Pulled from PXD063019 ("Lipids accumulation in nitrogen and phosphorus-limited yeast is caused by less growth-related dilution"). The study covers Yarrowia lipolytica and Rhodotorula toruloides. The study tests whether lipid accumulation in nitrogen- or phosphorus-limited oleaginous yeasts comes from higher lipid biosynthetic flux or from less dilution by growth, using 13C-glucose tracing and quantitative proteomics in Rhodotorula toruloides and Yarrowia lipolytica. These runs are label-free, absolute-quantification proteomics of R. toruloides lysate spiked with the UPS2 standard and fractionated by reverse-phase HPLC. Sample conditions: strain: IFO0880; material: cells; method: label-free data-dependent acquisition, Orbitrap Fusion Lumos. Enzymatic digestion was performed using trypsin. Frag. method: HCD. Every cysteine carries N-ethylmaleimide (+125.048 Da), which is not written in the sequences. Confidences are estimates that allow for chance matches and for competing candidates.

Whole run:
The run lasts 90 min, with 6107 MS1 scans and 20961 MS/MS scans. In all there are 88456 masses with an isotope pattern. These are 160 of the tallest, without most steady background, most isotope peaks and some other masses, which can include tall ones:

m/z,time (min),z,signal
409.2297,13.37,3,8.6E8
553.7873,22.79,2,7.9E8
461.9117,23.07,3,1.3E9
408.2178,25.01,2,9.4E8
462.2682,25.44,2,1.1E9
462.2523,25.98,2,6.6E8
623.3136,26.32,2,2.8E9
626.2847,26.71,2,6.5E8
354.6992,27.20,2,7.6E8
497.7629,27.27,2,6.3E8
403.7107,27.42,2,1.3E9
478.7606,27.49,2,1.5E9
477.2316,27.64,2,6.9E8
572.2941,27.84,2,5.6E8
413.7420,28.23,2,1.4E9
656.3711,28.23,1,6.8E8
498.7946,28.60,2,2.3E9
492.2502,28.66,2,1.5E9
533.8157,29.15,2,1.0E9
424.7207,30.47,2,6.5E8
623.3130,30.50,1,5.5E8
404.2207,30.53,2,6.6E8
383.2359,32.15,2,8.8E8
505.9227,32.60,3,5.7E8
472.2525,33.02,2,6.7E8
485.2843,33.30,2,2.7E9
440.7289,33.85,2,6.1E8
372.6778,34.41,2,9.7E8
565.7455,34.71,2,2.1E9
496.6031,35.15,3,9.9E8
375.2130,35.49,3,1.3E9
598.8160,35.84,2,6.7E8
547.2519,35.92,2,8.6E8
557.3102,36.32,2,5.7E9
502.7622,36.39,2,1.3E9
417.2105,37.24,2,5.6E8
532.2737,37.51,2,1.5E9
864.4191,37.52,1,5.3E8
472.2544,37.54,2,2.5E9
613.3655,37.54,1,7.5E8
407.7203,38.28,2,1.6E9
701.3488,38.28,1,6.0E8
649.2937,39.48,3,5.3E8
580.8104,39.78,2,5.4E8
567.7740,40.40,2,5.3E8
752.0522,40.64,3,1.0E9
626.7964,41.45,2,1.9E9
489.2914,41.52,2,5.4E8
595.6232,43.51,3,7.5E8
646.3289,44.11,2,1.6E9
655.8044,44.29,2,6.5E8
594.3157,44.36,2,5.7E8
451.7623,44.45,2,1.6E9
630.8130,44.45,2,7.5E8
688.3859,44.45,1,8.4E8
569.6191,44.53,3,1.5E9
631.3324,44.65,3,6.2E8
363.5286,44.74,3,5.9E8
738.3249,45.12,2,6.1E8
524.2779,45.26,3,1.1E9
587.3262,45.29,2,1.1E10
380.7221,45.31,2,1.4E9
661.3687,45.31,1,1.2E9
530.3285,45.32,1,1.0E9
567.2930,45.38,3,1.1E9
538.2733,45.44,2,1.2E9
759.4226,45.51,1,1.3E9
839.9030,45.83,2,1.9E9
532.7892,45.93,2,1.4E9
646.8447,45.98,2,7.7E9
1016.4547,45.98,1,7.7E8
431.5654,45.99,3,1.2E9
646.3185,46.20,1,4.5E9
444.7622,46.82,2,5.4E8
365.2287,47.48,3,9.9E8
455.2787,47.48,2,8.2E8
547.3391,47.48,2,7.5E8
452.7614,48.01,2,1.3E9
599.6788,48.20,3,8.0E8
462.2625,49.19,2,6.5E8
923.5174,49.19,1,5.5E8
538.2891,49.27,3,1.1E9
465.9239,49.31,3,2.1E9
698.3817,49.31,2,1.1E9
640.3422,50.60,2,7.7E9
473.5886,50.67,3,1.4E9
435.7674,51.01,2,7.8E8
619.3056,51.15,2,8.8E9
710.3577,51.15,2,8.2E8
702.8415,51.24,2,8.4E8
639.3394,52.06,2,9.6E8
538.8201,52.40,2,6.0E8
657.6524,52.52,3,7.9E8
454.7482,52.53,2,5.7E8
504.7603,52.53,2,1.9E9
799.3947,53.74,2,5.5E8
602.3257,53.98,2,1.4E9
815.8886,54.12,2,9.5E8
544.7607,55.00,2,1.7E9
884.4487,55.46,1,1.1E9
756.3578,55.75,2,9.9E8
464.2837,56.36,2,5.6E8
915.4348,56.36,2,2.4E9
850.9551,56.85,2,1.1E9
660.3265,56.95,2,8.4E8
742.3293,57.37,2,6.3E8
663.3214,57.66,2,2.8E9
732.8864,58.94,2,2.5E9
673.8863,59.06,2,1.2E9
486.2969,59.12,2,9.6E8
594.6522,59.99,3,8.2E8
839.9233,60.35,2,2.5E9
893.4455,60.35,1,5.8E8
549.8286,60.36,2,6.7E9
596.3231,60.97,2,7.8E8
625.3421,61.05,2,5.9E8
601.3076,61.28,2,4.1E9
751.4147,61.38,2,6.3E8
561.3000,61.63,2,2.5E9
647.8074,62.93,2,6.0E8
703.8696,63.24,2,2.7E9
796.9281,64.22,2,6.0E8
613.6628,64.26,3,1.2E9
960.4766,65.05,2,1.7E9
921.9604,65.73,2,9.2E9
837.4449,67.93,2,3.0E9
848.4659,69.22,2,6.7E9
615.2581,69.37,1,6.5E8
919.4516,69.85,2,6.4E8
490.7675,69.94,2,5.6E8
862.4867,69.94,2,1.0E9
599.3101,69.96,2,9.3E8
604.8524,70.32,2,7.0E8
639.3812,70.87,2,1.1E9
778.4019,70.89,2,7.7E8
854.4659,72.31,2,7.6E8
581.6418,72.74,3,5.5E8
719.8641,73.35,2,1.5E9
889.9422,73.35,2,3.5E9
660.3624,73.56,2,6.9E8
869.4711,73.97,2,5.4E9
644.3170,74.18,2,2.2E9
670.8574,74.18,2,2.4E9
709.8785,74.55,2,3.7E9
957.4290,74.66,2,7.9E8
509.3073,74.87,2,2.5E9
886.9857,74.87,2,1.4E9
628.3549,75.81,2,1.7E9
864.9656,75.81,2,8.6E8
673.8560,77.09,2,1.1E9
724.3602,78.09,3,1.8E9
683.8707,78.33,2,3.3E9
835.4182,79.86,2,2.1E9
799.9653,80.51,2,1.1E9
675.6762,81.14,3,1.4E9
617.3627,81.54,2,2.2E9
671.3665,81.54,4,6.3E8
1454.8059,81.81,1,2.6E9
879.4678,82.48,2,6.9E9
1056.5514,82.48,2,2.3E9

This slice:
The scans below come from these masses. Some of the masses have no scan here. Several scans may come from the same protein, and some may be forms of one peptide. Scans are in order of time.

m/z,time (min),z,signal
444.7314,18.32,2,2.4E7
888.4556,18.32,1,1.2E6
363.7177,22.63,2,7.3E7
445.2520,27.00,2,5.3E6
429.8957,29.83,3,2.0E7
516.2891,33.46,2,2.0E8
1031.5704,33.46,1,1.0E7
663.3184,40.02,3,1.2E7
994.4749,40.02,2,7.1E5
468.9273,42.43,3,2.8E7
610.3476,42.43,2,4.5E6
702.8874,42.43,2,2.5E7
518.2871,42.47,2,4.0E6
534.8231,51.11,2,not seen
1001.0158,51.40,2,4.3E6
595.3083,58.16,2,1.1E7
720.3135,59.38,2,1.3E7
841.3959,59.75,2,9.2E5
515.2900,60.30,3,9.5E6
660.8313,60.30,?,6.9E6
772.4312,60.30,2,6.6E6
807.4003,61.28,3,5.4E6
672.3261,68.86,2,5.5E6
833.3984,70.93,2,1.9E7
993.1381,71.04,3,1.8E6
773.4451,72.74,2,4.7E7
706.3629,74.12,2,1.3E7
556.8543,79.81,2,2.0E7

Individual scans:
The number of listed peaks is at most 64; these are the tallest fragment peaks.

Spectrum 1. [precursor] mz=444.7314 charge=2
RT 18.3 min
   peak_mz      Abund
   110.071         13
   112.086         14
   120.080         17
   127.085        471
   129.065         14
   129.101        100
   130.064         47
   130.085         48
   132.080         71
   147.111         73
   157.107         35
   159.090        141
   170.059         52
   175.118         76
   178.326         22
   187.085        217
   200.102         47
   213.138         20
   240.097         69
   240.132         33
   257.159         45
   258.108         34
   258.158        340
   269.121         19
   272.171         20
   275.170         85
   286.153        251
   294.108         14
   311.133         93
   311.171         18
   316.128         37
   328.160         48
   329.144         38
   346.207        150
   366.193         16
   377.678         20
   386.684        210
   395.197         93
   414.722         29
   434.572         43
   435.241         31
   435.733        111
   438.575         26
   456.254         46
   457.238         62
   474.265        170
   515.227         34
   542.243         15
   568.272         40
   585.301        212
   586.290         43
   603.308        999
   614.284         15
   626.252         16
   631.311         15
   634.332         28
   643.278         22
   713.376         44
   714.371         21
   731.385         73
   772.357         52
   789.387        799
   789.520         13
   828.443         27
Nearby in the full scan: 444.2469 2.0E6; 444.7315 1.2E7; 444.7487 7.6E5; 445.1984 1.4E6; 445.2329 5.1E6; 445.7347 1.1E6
Candidates, best first:
1. VWEQAQK (99%)
From: BY PROTMAP: gi|472587268|gb|EMS24767.1| Yst0336-like domain protein [Rhodosporidium toruloides NP11] gi|647401195|emb|CDR47277.1| RHTO0S14e01398g1_1 [Rhodosporidium toruloides] (FGENESH: predicted gene_2.557, A0A0K3CA46)
Peak labels:
129.10,y1-H2O
130.09,y1-NH3
147.11,y1
159.09,imm W
200.10,QA internal
240.10,EQ-H2O internal
257.16,y2-H2O
258.11,EQ internal
258.16,a2
275.17,y2
286.15,b2
311.13,EQA-H2O internal
316.13,WE internal
328.16,QAQ internal
329.14,EQA internal
346.21,y3
386.68,y6-NH3^2+
395.20,y6^2+
456.25,y4-H2O
457.24,y4-NH3
474.27,y4
515.23,WEQA internal
585.30,y5-H2O
603.31,y5
772.36,y6-NH3
789.39,y6

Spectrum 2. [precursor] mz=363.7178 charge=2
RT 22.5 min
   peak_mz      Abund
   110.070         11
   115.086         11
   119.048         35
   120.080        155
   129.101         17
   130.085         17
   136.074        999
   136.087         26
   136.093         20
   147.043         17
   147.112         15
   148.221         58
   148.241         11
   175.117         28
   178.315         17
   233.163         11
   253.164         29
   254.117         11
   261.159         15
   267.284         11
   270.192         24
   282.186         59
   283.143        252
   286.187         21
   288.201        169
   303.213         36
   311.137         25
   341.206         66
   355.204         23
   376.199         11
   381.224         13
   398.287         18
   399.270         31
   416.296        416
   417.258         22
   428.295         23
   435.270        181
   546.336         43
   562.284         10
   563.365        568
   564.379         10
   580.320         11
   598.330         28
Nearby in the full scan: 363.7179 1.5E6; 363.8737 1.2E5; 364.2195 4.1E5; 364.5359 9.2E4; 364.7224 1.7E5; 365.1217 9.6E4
Candidates, best first: unassigned

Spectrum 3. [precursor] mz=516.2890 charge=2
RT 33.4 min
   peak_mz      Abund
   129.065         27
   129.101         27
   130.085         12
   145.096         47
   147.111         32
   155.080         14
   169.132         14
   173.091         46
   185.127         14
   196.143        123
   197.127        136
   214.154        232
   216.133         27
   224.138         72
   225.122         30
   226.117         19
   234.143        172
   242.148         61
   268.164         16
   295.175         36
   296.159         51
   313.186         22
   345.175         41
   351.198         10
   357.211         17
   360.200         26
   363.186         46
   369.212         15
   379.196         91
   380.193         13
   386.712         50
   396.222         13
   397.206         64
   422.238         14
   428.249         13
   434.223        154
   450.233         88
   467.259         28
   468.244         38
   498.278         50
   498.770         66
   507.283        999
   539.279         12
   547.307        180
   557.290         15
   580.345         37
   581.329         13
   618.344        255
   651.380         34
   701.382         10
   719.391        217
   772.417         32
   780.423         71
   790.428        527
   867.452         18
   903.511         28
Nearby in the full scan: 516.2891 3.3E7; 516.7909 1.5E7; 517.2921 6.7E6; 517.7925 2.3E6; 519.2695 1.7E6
Candidates, best first:
1. QIATALAESK (99%)
From: RHTO0S02e14972g1_1 (RHTO0S_02e14972g, A0A061AK10)
Peak labels:
129.10,y1-H2O
130.09,y1-NH3
145.10,AT-CO internal
147.11,y1
155.08,AT-H2O internal
173.09,AT internal
185.13,IA internal
214.15,a2
216.13,y2-H2O
224.14,b2-H2O
225.12,b2-NH3
234.14,y2
242.15,b2
295.18,b3-H2O
296.16,b3-NH3
313.19,b3
345.18,y3-H2O
351.20,y7-H2O^2+
357.21,IATA internal
360.20,y7^2+
363.19,y3
386.71,y8-H2O^2+
396.22,b4-H2O
397.21,b4-NH3
434.22,y4
467.26,b5-H2O
468.24,b5-NH3
507.28,parent-H2O^2+
547.31,y5
580.35,b6-H2O
581.33,b6-NH3
618.34,y6
651.38,b7-H2O
701.38,y7-H2O
719.39,y7
772.42,y8-H2O
780.42,b8-H2O
790.43,y8
867.45,b9-H2O
903.51,y9

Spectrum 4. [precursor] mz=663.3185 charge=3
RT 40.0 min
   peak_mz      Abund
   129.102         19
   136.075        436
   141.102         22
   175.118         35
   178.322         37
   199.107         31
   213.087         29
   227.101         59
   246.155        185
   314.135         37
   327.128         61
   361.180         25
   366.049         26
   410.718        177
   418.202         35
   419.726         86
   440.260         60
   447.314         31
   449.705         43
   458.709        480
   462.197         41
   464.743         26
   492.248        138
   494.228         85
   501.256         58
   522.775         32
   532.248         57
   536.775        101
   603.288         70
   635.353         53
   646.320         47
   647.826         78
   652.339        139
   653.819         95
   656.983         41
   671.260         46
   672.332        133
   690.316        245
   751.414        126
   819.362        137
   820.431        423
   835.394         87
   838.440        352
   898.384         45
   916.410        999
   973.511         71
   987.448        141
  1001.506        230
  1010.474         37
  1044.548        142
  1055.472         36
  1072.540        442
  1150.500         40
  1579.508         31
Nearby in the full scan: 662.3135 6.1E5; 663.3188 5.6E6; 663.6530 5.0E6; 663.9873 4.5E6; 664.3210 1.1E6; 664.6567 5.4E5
Candidates, best first:
1. RPSVPDVSYAPESANGDAR (99%)
From: BY PROTMAP: gi|342321352|gb|EGU13286.1| Enoyl-CoA hydratase/carnithine racemase [Rhodotorula glutinis ATCC 204091] (FGENESH: predicted gene_9.215, A0A0K3CJ86)
Peak labels:
136.08,imm Y
175.12,y1
199.11,PE-CO internal
213.09,PD internal
227.10,PE internal
246.16,y2
314.14,PES internal
361.18,y3
410.72,b8-H2O^2+
418.20,y4
419.73,b8^2+
440.26,b4
449.71,y9-H2O^2+
458.71,y9^2+
492.25,b9-H2O^2+
494.23,y10^2+
501.26,b9^2+
532.25,y5
536.78,b10^2+
603.29,y6
652.34,b6
690.32,y7
751.41,b7
819.36,y8
820.43,b8-H2O
838.44,b8
916.41,y9
973.51,a9
987.45,y10
1001.51,b9
1044.55,a10
1072.54,b10
1150.50,y11

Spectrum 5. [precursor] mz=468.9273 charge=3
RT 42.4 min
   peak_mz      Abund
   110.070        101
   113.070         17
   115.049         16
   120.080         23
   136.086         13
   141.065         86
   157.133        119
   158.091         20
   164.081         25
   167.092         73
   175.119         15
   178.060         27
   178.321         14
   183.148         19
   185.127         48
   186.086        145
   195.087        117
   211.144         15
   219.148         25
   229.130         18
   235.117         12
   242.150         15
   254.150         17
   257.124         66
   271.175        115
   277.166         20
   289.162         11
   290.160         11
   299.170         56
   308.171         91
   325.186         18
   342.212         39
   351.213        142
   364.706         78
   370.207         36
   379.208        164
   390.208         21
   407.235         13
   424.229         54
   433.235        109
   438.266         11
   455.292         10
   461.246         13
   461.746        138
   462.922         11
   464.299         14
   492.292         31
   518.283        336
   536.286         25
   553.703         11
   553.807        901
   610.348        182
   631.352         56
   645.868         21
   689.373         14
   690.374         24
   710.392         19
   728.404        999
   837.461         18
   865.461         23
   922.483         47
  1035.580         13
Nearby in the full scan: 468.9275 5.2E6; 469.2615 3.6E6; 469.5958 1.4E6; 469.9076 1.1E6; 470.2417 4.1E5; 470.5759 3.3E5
Candidates, best first:
1. GGAIALGHPLGATGGR (99%)
From: Nuclear distribution protein PAC1 (PAC1, A0A511KGR0)
Peak labels:
110.07,imm H
115.05,b2
157.13,AI-CO internal
158.09,a3
167.09,GH-CO internal
175.12,y1
183.15,PL-CO internal
185.13,AI internal
186.09,b3
195.09,GH internal
211.14,PL internal
235.12,HP internal
242.15,GAI internal
271.18,a4
289.16,y3
299.17,b4
308.17,LGH internal
342.21,a5
364.71,y8^2+
370.21,b5
379.21,ALGH internal
390.21,y4
407.24,y13^3+
424.23,y9-H2O^2+
433.24,y9^2+
461.25,y5
461.75,y10^2+
462.92,parent-H2O^3+
518.28,y11^2+
553.81,y12^2+
610.35,y13^2+
631.35,y7
645.87,y14^2+
710.39,y8-H2O
728.40,y8
865.46,y9
922.48,y10

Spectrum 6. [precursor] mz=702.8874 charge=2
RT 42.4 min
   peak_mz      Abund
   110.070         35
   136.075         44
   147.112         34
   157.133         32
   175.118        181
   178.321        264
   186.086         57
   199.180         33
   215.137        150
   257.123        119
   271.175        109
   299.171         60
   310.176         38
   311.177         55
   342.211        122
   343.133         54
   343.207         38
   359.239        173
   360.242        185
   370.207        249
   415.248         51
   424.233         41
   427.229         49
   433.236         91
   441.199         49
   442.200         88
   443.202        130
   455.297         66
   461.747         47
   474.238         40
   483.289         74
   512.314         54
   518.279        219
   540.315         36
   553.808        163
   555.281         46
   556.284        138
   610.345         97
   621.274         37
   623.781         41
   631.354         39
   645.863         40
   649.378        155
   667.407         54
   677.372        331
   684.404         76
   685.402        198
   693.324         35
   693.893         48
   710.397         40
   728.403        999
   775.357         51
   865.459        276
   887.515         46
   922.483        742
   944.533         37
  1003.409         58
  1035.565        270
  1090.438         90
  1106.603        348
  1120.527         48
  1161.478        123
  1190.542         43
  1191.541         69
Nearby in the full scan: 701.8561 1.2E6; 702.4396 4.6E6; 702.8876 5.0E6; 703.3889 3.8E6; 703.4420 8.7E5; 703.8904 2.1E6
The same neutral mass as scan 5, at another charge and at about the same time. Shared peaks include that scan's y9, y9^2+, y10, y10^2+, y11^2+, y12^2+, y13^2+ and y14^2+.
Candidates, best first:
1. GGAIALGHPLGATGGR (99%)
From: Nuclear distribution protein PAC1 (PAC1, A0A511KGR0)
Peak labels:
110.07,imm H
175.12,y1
186.09,b3
271.18,a4
299.17,b4
342.21,a5
370.21,b5
424.23,y9-H2O^2+
433.24,y9^2+
455.30,a6
461.75,y10^2+
483.29,b6
512.31,a7
518.28,y11^2+
540.32,b7
553.81,y12^2+
610.35,y13^2+
631.35,y7
645.86,y14^2+
649.38,a8
677.37,b8
693.89,parent-H2O^2+
710.40,y8-H2O
728.40,y8
865.46,y9
887.52,b10
922.48,y10
944.53,b11
1035.57,y11
1106.60,y12

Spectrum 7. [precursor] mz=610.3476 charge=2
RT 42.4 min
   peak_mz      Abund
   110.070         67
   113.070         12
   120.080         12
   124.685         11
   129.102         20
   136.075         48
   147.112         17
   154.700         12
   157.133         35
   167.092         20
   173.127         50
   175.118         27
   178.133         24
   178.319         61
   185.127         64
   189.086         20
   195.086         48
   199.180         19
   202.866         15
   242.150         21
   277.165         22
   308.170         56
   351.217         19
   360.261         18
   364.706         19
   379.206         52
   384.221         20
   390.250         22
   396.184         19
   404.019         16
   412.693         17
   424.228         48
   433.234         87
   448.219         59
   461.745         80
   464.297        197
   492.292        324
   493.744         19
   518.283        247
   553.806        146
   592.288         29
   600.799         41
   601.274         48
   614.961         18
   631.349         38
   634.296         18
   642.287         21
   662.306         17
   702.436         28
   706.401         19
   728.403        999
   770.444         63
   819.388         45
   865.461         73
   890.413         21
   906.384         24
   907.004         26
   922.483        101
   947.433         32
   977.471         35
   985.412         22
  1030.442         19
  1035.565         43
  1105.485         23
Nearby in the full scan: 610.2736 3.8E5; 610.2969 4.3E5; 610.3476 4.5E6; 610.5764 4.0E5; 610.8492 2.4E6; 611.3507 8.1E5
Compared with scan 5, this peptide measures about 185.08 Da lighter. The two peak together, so the shorter may have broken off the longer in the ion source. Shared peaks include that scan's y8, y8^2+, y9, y9^2+, y10, y10^2+, y11^2+ and y12^2+. Moved by the same mass: scan 5's b5 to 185.13 (b2 here).
Candidates, best first:
1. IALGHPLGATGGR (99%)
From: Nuclear distribution protein PAC1 (PAC1, A0A511KGR0)
Peak labels:
110.07,imm H
157.13,a2
167.09,GH-CO internal
175.12,y1
185.13,b2
195.09,GH internal
242.15,ALG internal
308.17,LGH internal
364.71,y8^2+
379.21,ALGH internal
424.23,y9-H2O^2+
433.23,y9^2+
461.75,y10^2+
464.30,a5
492.29,b5
518.28,y11^2+
553.81,y12^2+
631.35,y7
702.44,b7
728.40,y8
865.46,y9
922.48,y10
1035.57,y11

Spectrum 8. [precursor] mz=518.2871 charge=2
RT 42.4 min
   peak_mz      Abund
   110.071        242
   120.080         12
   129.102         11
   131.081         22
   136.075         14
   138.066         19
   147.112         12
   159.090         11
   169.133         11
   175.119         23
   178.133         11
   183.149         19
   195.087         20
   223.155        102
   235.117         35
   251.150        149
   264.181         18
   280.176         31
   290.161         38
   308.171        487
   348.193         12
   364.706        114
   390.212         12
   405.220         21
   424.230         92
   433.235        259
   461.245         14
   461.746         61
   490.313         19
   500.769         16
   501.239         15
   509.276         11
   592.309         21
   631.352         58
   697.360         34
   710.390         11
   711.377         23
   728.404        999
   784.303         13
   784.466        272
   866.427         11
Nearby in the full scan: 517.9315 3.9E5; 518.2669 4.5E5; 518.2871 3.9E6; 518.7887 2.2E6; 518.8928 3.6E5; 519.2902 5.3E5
Against scan 7, this peptide measures about 184.12 Da lighter. Shared peaks include that scan's y1, y7, y8, y8^2+, y9^2+ and y10^2+. Moved by the same mass: that scan's b5 to 308.17 (b3 here).
Candidates, best first:
1. LGHPLGATGGR (99%)
From: Nuclear distribution protein PAC1 (PAC1, A0A511KGR0)
Peak labels:
110.07,imm H
175.12,y1
195.09,GH internal
235.12,HP internal
280.18,a3
290.16,b3-H2O
308.17,b3
364.71,y8^2+
390.21,y4
405.22,b4
424.23,y9-H2O^2+
433.24,y9^2+
461.25,y5
461.75,y10^2+
501.24,y6-NH3
631.35,y7
710.39,y8-H2O
711.38,y8-NH3
728.40,y8

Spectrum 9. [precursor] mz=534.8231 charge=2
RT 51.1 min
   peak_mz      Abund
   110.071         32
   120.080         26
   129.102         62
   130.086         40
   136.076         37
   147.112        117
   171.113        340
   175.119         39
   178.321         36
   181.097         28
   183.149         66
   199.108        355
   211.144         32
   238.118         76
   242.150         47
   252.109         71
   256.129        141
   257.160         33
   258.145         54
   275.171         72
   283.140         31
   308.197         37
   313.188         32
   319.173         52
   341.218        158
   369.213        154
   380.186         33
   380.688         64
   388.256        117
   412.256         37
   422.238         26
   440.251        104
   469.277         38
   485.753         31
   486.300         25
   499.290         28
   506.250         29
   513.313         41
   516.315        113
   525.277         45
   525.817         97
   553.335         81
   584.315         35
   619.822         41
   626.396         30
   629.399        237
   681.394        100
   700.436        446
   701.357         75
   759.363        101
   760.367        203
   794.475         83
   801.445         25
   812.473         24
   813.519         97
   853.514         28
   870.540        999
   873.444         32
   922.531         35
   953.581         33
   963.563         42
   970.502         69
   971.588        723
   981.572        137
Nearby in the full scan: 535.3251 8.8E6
Candidates, best first:
1. PTGLALQLQK (99%)
From: Dynactin subunit 4 (RHTO0S_13e00518g, A0A061BFQ2)
Peak labels:
129.10,y1-H2O
130.09,y1-NH3
147.11,y1
171.11,a2
181.10,b2-H2O
199.11,b2
238.12,b3-H2O
242.15,LQ internal
256.13,b3
257.16,y2-H2O
258.15,y2-NH3
275.17,y2
313.19,ALQ internal
341.22,a4
369.21,b4
388.26,y3
412.26,a5
422.24,b5-H2O
440.25,b5
486.30,y9^2+
499.29,y4-NH3
516.32,y4
525.82,parent-H2O^2+
553.34,b6
629.40,y5
681.39,b7
700.44,y6
794.48,b8
813.52,y7
853.51,y8-NH3
870.54,y8
922.53,b9
953.58,y9-H2O
971.59,y9

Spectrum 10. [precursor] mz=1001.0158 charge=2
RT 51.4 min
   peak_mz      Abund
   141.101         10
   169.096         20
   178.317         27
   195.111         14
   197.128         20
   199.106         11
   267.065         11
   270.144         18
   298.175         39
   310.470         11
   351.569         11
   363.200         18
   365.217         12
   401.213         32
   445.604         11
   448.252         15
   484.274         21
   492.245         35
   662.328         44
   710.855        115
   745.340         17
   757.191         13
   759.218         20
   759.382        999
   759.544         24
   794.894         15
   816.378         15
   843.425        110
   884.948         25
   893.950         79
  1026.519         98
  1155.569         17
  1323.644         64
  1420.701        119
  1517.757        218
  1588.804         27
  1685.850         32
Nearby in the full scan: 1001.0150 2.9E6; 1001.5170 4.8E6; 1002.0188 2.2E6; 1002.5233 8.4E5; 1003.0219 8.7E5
Candidates, best first:
1. ITTPAPPPAEPIAGSAEPER (99%)
From: Zn(2)-C6 fungal-type domain-containing protein (AAT19DRAFT_13270, A0A2T0AE22)
Peak labels:
141.10,PA-CO internal
169.10,PA internal
195.11,PP internal
197.13,b2-H2O
199.11,TP internal
270.14,TPA internal
298.18,b3-H2O
363.20,PAPP internal
401.21,y3
484.27,b5
492.25,PPPAE internal
662.33,y13^2+
710.86,y14^2+
745.34,y7
759.38,y15^2+
794.89,y16^2+
816.38,y8
843.43,y17^2+
884.95,y18-H2O^2+
893.95,y18^2+
1026.52,y10
1155.57,y11
1323.64,y13
1420.70,y14
1517.76,y15
1588.80,y16
1685.85,y17

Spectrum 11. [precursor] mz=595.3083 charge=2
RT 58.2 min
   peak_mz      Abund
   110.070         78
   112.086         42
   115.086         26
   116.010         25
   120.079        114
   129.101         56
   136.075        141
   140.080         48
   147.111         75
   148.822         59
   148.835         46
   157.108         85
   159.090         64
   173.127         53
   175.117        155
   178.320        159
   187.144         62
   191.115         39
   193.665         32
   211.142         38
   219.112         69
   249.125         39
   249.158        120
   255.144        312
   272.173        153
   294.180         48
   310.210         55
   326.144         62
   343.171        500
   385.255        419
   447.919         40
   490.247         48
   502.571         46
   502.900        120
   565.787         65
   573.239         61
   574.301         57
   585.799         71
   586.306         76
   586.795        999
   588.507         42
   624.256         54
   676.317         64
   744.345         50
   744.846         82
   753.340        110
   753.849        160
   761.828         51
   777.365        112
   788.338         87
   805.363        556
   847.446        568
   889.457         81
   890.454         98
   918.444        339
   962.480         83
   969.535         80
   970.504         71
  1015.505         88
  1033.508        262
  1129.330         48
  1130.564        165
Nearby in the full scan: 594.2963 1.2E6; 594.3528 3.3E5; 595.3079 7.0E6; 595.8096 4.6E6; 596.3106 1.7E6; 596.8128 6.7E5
Candidates, best first:
1. RADFWELPR (99%)
From: BY PROTMAP: gi|647394883|emb|CDR36117.1| RHTO0S01e14576g1_1 [Rhodosporidium toruloides] (FGENESH: predicted gene_1.206, A0A0K3C7C5)
Peak labels:
112.09,imm R-NH3
120.08,imm F
157.11,y1-H2O
159.09,imm W
175.12,y1
211.14,LP internal
255.14,y2-NH3
272.17,y2
326.14,b3-NH3
343.17,b3
385.26,y3
490.25,b4
586.31,parent-H2O^2+
586.80,parent-NH3^2+
676.32,b5
777.37,a6
788.34,b6-NH3
805.36,b6
847.45,y6
890.45,a7
918.44,b7
962.48,y7
1015.51,b8
1033.51,y8

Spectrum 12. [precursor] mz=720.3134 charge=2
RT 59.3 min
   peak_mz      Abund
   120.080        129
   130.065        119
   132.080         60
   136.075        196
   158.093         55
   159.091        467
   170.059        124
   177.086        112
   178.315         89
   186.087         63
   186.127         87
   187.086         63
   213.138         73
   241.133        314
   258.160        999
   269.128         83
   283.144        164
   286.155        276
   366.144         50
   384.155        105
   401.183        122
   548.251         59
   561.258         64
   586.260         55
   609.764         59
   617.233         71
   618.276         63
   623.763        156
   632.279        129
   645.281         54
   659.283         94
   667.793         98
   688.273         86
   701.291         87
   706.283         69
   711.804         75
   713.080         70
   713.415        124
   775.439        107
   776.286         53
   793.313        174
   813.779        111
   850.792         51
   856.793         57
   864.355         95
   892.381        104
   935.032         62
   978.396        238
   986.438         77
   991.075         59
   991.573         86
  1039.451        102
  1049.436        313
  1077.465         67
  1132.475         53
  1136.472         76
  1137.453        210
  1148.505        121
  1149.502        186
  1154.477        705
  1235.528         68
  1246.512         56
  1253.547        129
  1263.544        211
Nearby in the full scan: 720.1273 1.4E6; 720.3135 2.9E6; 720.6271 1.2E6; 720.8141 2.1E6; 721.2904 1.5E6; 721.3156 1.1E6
Candidates, best first:
1. WVDWETGDFER (40%)
2. VWDWETGDFER (30%)
Peak labels (top candidate):
120.08,imm F
158.09,y1-NH3
159.09,imm W
258.16,a2
286.16,b2
401.18,b3
548.25,y4-H2O
618.28,y10-H2O^2+
711.80,parent-NH3^2+
1039.45,y8
1136.47,b9
1137.45,y9-NH3
1154.48,y9
1235.53,y10-H2O
1253.55,y10

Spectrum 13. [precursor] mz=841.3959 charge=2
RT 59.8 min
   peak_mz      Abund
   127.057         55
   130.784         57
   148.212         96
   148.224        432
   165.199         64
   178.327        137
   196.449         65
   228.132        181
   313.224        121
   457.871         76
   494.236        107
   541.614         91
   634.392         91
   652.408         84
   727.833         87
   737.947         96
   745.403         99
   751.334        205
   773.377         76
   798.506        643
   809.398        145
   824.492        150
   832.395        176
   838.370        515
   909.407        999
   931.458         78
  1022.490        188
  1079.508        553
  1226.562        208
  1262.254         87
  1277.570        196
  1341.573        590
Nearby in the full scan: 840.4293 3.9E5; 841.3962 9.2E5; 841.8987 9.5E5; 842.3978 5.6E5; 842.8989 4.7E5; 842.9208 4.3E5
Candidates, best first:
1. GGLIDM(+15.99)GIASGAESMTR (99%)
From: Nuclear distribution protein PAC1 (PAC1, A0A511KGR0)
Peak labels:
228.13,b3
494.24,y4
727.83,y14^2+
751.33,y7
773.38,b8
809.40,parent-CH4SO^2+
832.40,parent-H2O^2+
838.37,y8
909.41,y9
931.46,b10
1022.49,y10
1079.51,y11
1226.56,y12
1277.57,y13-CH4SO
1341.57,y13

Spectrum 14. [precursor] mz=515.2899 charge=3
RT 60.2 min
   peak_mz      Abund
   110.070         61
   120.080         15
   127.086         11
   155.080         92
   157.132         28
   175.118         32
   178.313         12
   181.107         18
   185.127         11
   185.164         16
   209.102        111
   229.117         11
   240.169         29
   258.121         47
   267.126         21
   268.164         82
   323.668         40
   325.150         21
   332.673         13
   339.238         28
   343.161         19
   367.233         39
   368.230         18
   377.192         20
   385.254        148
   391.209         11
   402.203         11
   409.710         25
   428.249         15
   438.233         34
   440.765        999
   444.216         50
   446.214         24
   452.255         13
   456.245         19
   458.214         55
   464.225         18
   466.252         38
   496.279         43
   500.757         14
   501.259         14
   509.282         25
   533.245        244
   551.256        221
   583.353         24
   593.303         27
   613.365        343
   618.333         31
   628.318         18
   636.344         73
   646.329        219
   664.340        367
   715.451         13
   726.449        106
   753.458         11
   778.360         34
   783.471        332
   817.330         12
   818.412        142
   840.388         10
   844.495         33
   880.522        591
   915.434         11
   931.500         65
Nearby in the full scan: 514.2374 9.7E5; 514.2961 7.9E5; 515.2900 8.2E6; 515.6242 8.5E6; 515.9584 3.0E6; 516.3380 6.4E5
Candidates, best first:
1. HAPASSLPGLVEPLR (99%)
From: BY PROTMAP: gi|647394883|emb|CDR36117.1| RHTO0S01e14576g1_1 [Rhodosporidium toruloides] (FGENESH: predicted gene_1.206, A0A0K3C7C5)
Peak labels:
110.07,imm H
127.09,PG-CO internal
155.08,PG internal
175.12,y1
181.11,a2
209.10,b2
229.12,VE internal
267.13,b6-H2O^2+
268.16,LPG internal
323.67,b7-H2O^2+
332.67,b7^2+
343.16,PASS internal
367.23,PGLV internal
368.23,y3-NH3
377.19,b4
385.25,y3
409.71,b9^2+
440.77,y8^2+
446.21,b5-H2O
456.25,PASSL internal
464.23,b5
466.25,b10^2+
496.28,PGLVE internal
509.28,parent-H2O^3+
533.25,b6-H2O
551.26,b6
613.37,y5
636.34,a7
646.33,b7-H2O
664.34,b7
726.45,y6
783.47,y7
818.41,b9
880.52,y8
931.50,b10

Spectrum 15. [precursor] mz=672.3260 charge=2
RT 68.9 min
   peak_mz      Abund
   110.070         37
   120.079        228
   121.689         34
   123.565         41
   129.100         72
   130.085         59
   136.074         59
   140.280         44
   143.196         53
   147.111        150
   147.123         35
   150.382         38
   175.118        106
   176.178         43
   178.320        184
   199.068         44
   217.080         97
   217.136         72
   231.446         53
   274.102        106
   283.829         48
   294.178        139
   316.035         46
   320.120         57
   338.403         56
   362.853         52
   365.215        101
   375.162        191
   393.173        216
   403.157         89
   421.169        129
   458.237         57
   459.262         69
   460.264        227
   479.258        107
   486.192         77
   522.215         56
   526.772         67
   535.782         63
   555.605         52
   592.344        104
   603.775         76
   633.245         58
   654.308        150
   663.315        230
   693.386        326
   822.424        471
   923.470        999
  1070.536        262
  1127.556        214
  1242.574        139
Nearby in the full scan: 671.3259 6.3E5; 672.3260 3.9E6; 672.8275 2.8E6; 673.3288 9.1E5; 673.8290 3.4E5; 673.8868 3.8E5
Candidates, best first:
1. TN(+0.98)GFTETLNAFK (98%)
From: a variant or close relative of Nuclear distribution protein PAC1 (PAC1, A0A511KGR0)
Peak labels:
120.08,imm F
129.10,y1-H2O
130.09,y1-NH3
147.11,y1
199.07,b2-H2O
217.08,b2
274.10,b3
294.18,y2
320.12,N(+0.98)GF internal
365.22,y3
393.17,a4
403.16,b4-H2O
421.17,b4
479.26,y4
522.22,b5
526.77,y9-H2O^2+
535.78,y9^2+
592.34,y5
633.25,b6-H2O
663.32,parent-H2O^2+
693.39,y6
822.42,y7
923.47,y8
1070.54,y9
1127.56,y10
1242.57,y11

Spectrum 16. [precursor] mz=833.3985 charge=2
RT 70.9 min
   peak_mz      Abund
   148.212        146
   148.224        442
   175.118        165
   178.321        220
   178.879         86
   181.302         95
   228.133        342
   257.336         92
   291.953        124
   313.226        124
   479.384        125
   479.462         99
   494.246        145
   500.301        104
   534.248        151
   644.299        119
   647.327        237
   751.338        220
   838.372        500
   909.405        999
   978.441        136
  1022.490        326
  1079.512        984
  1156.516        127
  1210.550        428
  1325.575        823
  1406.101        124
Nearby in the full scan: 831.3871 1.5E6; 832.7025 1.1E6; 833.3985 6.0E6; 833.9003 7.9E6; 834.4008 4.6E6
Compared with scan 13, this peptide measures about 15.99 Da lighter. Recurring here: scan 13's b3, y7, y8, y9, y10 and y11. Moved by the same mass: that scan's y12 to 1210.55, y13 to 1325.58.
Candidates, best first:
1. GGLIDMGIASGAESMTR (99%)
From: Nuclear distribution protein PAC1 (PAC1, A0A511KGR0)
Peak labels:
175.12,y1
228.13,b3
644.30,b7
751.34,y7
838.37,y8
909.41,y9
1022.49,y10
1079.51,y11
1210.55,y12
1325.58,y13

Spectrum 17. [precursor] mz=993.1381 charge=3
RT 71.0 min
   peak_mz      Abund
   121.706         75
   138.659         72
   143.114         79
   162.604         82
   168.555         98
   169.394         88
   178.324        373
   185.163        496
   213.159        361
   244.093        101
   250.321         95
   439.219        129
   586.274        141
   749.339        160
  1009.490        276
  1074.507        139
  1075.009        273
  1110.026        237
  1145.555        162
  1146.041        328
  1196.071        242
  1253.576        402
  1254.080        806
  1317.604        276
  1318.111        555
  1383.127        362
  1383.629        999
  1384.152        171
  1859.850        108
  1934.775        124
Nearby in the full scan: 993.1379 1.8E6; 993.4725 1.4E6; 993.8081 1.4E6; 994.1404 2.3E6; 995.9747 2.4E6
Candidates, best first:
1. VIMQDTAAMAQRPESTADQIAYFYEK (90%)
From: Zn(2)-C6 fungal-type domain-containing protein (AAT19DRAFT_13270, A0A2T0AE22)
Peak labels:
185.16,a2
213.16,b2
439.22,y3
749.34,y5
1074.51,y18^2+
1075.01,y18^2+ M+1
1110.03,y19^2+
1145.56,y20^2+
1196.07,y21^2+
1253.58,y22^2+
1254.08,y22^2+ M+1
1317.60,y23^2+
1318.11,y23^2+ M+1
1383.13,y24^2+
1383.63,y24^2+ M+1

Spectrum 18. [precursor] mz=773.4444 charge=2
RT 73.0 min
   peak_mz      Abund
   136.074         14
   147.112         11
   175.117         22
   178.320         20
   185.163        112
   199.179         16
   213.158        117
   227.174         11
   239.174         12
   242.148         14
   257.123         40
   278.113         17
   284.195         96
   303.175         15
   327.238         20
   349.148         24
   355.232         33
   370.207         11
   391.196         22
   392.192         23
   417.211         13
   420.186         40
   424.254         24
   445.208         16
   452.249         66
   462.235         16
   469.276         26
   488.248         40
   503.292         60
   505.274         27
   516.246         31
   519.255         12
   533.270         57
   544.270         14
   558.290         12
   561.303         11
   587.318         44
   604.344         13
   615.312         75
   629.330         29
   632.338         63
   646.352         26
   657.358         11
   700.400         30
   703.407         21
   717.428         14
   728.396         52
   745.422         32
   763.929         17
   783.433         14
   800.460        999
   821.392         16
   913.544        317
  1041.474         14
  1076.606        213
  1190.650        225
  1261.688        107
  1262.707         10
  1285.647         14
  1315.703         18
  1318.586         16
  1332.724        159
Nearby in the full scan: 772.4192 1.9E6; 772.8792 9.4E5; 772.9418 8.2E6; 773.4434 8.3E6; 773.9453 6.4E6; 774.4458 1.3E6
Candidates, best first:
1. LVAANYLPSISIQR picked at isotope +1 (99%)
From: Dynactin subunit 4 (RHTO0S_13e00518g, A0A061BFQ2)
Peak labels:
136.07,imm Y
175.12,y1
185.16,a2
213.16,b2
242.15,IQ internal
257.12,AAN internal
278.11,NY internal
284.20,b3
303.18,y2
327.24,a4
349.15,ANY internal
355.23,b4
391.20,NYL internal
420.19,AANY internal
452.25,b5-NH3
462.24,ANYL internal
469.28,b5
488.25,NYLP internal
503.29,y4
587.32,y10-NH3^2+
604.34,a6
615.31,b6-NH3
632.34,b6
703.41,y6
717.43,a7
728.40,b7-NH3
745.42,b7
763.93,parent-H2O^2+
783.43,y7-NH3
800.46,y7
913.54,y8
1076.61,y9
1190.65,y10
1261.69,y11
1315.70,y12-NH3
1332.72,y12

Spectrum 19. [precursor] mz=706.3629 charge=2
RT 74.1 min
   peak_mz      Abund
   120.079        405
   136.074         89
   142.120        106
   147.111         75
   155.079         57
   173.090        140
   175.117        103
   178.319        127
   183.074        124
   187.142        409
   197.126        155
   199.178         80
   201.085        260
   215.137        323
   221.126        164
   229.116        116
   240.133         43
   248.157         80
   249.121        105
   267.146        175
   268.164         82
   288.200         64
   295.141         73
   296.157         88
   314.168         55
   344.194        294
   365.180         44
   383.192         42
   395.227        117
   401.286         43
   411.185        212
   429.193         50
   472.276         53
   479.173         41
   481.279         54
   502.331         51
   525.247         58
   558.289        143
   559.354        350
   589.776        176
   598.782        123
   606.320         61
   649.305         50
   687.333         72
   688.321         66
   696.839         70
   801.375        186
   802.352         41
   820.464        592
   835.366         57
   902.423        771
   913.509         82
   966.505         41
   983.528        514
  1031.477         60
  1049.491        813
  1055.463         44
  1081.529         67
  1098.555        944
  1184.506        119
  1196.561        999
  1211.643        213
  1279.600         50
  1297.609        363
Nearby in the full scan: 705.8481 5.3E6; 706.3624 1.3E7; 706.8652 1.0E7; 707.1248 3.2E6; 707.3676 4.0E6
Candidates, best first:
1. EAIDYNFGTLIR (99%)
From: BY PROTMAP: gi|472587268|gb|EMS24767.1| Yst0336-like domain protein [Rhodosporidium toruloides NP11] gi|647401195|emb|CDR47277.1| RHTO0S14e01398g1_1 [Rhodosporidium toruloides] (FGENESH: predicted gene_2.557, A0A0K3CA46)
Peak labels:
120.08,imm F
136.07,imm Y
173.09,a2
175.12,y1
183.07,b2-H2O
201.09,b2
288.20,y2
296.16,b3-H2O
314.17,b3
401.29,y3
411.19,b4-H2O
429.19,b4
502.33,y4
559.35,y5
606.32,y10^2+
820.46,y7
835.37,b7-H2O
966.51,y8-NH3
983.53,y8
1081.53,y9-NH3
1098.56,y9
1211.64,y10
Probably mixed in: ITFFTNEYFTK, 2+, precursor 705.85. Ions: y1 147.11, b2 215.14, y2 248.16, y3 395.23, y4 558.29, y5 687.33, y6 801.38, y7 902.42, y8 1049.49, y9 1196.56, y10 1297.61

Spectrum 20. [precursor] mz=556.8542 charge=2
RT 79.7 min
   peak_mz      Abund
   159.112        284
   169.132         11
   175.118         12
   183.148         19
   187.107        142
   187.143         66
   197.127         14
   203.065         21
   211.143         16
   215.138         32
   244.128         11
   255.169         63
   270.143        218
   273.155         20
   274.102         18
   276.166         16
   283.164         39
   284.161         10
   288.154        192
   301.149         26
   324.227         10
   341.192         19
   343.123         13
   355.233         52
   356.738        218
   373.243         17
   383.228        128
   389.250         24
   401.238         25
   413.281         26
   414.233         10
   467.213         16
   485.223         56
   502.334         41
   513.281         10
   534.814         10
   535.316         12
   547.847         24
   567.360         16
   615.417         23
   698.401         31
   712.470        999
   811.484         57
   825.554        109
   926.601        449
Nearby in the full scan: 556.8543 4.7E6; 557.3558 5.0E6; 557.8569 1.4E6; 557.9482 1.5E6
Candidates, best first:
1. SVTLPILLTR (99%)
From: BY PROTMAP: gi|647394883|emb|CDR36117.1| RHTO0S01e14576g1_1 [Rhodosporidium toruloides] (FGENESH: predicted gene_1.206, A0A0K3C7C5)
Peak labels:
159.11,a2
175.12,y1
183.15,LP-CO internal
187.11,b2
187.14,TL-CO internal
197.13,TL-H2O internal
211.14,LP internal
215.14,TL internal
270.14,b3-H2O
276.17,y2
288.15,b3
324.23,LPI internal
356.74,y6^2+
373.24,a4
383.23,b4-H2O
389.25,y3
401.24,b4
413.28,y7^2+
502.33,y4
547.85,parent-H2O^2+
615.42,y5
712.47,y6
825.55,y7
926.60,y8

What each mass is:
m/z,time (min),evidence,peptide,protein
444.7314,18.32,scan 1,VWEQAQK,BY PROTMAP: gi|472587268|gb|EMS24767.1| Yst0336-like domain protein [Rhodosporidium toruloides NP11] gi|647401195|emb|CDR47277.1| RHTO0S14e01398g1_1 [Rhodosporidium toruloides] (A0A0K3CA46)
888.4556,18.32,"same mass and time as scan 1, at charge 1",VWEQAQK,BY PROTMAP: gi|472587268|gb|EMS24767.1| Yst0336-like domain protein [Rhodosporidium toruloides NP11] gi|647401195|emb|CDR47277.1| RHTO0S14e01398g1_1 [Rhodosporidium toruloides] (A0A0K3CA46)
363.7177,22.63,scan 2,no label,-
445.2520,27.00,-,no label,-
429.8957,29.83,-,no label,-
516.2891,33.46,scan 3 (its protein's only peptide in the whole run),QIATALAESK,RHTO0S02e14972g1_1 (A0A061AK10) (rests on one peptide)
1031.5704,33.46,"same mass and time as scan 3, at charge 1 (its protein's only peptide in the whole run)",QIATALAESK,RHTO0S02e14972g1_1 (A0A061AK10) (rests on one peptide)
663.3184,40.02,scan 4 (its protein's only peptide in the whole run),RPSVPDVSYAPESANGDAR,BY PROTMAP: gi|342321352|gb|EGU13286.1| Enoyl-CoA hydratase/carnithine racemase [Rhodotorula glutinis ATCC 204091] (A0A0K3CJ86) (rests on one peptide)
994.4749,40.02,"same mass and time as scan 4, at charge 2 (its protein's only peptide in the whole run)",RPSVPDVSYAPESANGDAR,BY PROTMAP: gi|342321352|gb|EGU13286.1| Enoyl-CoA hydratase/carnithine racemase [Rhodotorula glutinis ATCC 204091] (A0A0K3CJ86) (rests on one peptide)
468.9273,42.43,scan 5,GGAIALGHPLGATGGR,PAC1
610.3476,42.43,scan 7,IALGHPLGATGGR,PAC1
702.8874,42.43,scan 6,GGAIALGHPLGATGGR,PAC1
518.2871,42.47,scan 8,LGHPLGATGGR,PAC1
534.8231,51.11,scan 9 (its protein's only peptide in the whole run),PTGLALQLQK,Dynactin subunit 4 (A0A061BFQ2) (rests on one peptide)
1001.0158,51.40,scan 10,ITTPAPPPAEPIAGSAEPER,Zn(2)-C6 fungal-type domain-containing protein (A0A2T0AE22)
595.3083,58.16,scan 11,RADFWELPR,BY PROTMAP: gi|647394883|emb|CDR36117.1| RHTO0S01e14576g1_1 [Rhodosporidium toruloides] (A0A0K3C7C5)
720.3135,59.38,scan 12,WVDWETGDFER (only a guess),-
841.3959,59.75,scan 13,GGLIDM(+15.99)GIASGAESMTR,PAC1
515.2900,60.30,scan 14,HAPASSLPGLVEPLR,BY PROTMAP: gi|647394883|emb|CDR36117.1| RHTO0S01e14576g1_1 [Rhodosporidium toruloides] (A0A0K3C7C5)
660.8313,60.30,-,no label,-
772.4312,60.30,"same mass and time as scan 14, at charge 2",HAPASSLPGLVEPLR,BY PROTMAP: gi|647394883|emb|CDR36117.1| RHTO0S01e14576g1_1 [Rhodosporidium toruloides] (A0A0K3C7C5)
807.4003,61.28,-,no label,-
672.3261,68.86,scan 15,TN(+0.98)GFTETLNAFK,a variant or close relative of PAC1
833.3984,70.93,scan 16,GGLIDMGIASGAESMTR,PAC1
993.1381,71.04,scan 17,VIMQDTAAMAQRPESTADQIAYFYEK,Zn(2)-C6 fungal-type domain-containing protein (A0A2T0AE22)
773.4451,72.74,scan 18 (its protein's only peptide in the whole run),LVAANYLPSISIQR picked at isotope +1,Dynactin subunit 4 (A0A061BFQ2) (rests on one peptide)
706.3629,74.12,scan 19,EAIDYNFGTLIR,BY PROTMAP: gi|472587268|gb|EMS24767.1| Yst0336-like domain protein [Rhodosporidium toruloides NP11] gi|647401195|emb|CDR47277.1| RHTO0S14e01398g1_1 [Rhodosporidium toruloides] (A0A0K3CA46)
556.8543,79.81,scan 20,SVTLPILLTR,BY PROTMAP: gi|647394883|emb|CDR36117.1| RHTO0S01e14576g1_1 [Rhodosporidium toruloides] (A0A0K3C7C5)

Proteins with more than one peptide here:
- Scans 1 and 19: 2 peptides of BY PROTMAP: gi|472587268|gb|EMS24767.1| Yst0336-like domain protein [Rhodosporidium toruloides NP11] gi|647401195|emb|CDR47277.1| RHTO0S14e01398g1_1 [Rhodosporidium toruloides] (FGENESH: predicted gene_2.557, A0A0K3CA46). These scans cover residues 124-135 and 171-177 of its 178 residues.
- Scans 5, 6, 7, 8, 13, 15 and 16: 5 peptides of Nuclear distribution protein PAC1 (PAC1, A0A511KGR0) or of its close relatives.
- Scans 9 and 18: 2 peptides of Dynactin subunit 4 (RHTO0S_13e00518g, A0A061BFQ2). These scans cover residues 142-151 and 352-365 of its 616 residues.
- Scans 10 and 17: 2 peptides of Zn(2)-C6 fungal-type domain-containing protein (AAT19DRAFT_13270, A0A2T0AE22). These scans cover residues 14-33 and 514-539 of its 830 residues.
- Scans 11, 14 and 20: 3 peptides of BY PROTMAP: gi|647394883|emb|CDR36117.1| RHTO0S01e14576g1_1 [Rhodosporidium toruloides] (FGENESH: predicted gene_1.206, A0A0K3C7C5). These scans cover residues 470-479, 582-596 and 830-838 of its 1540 residues.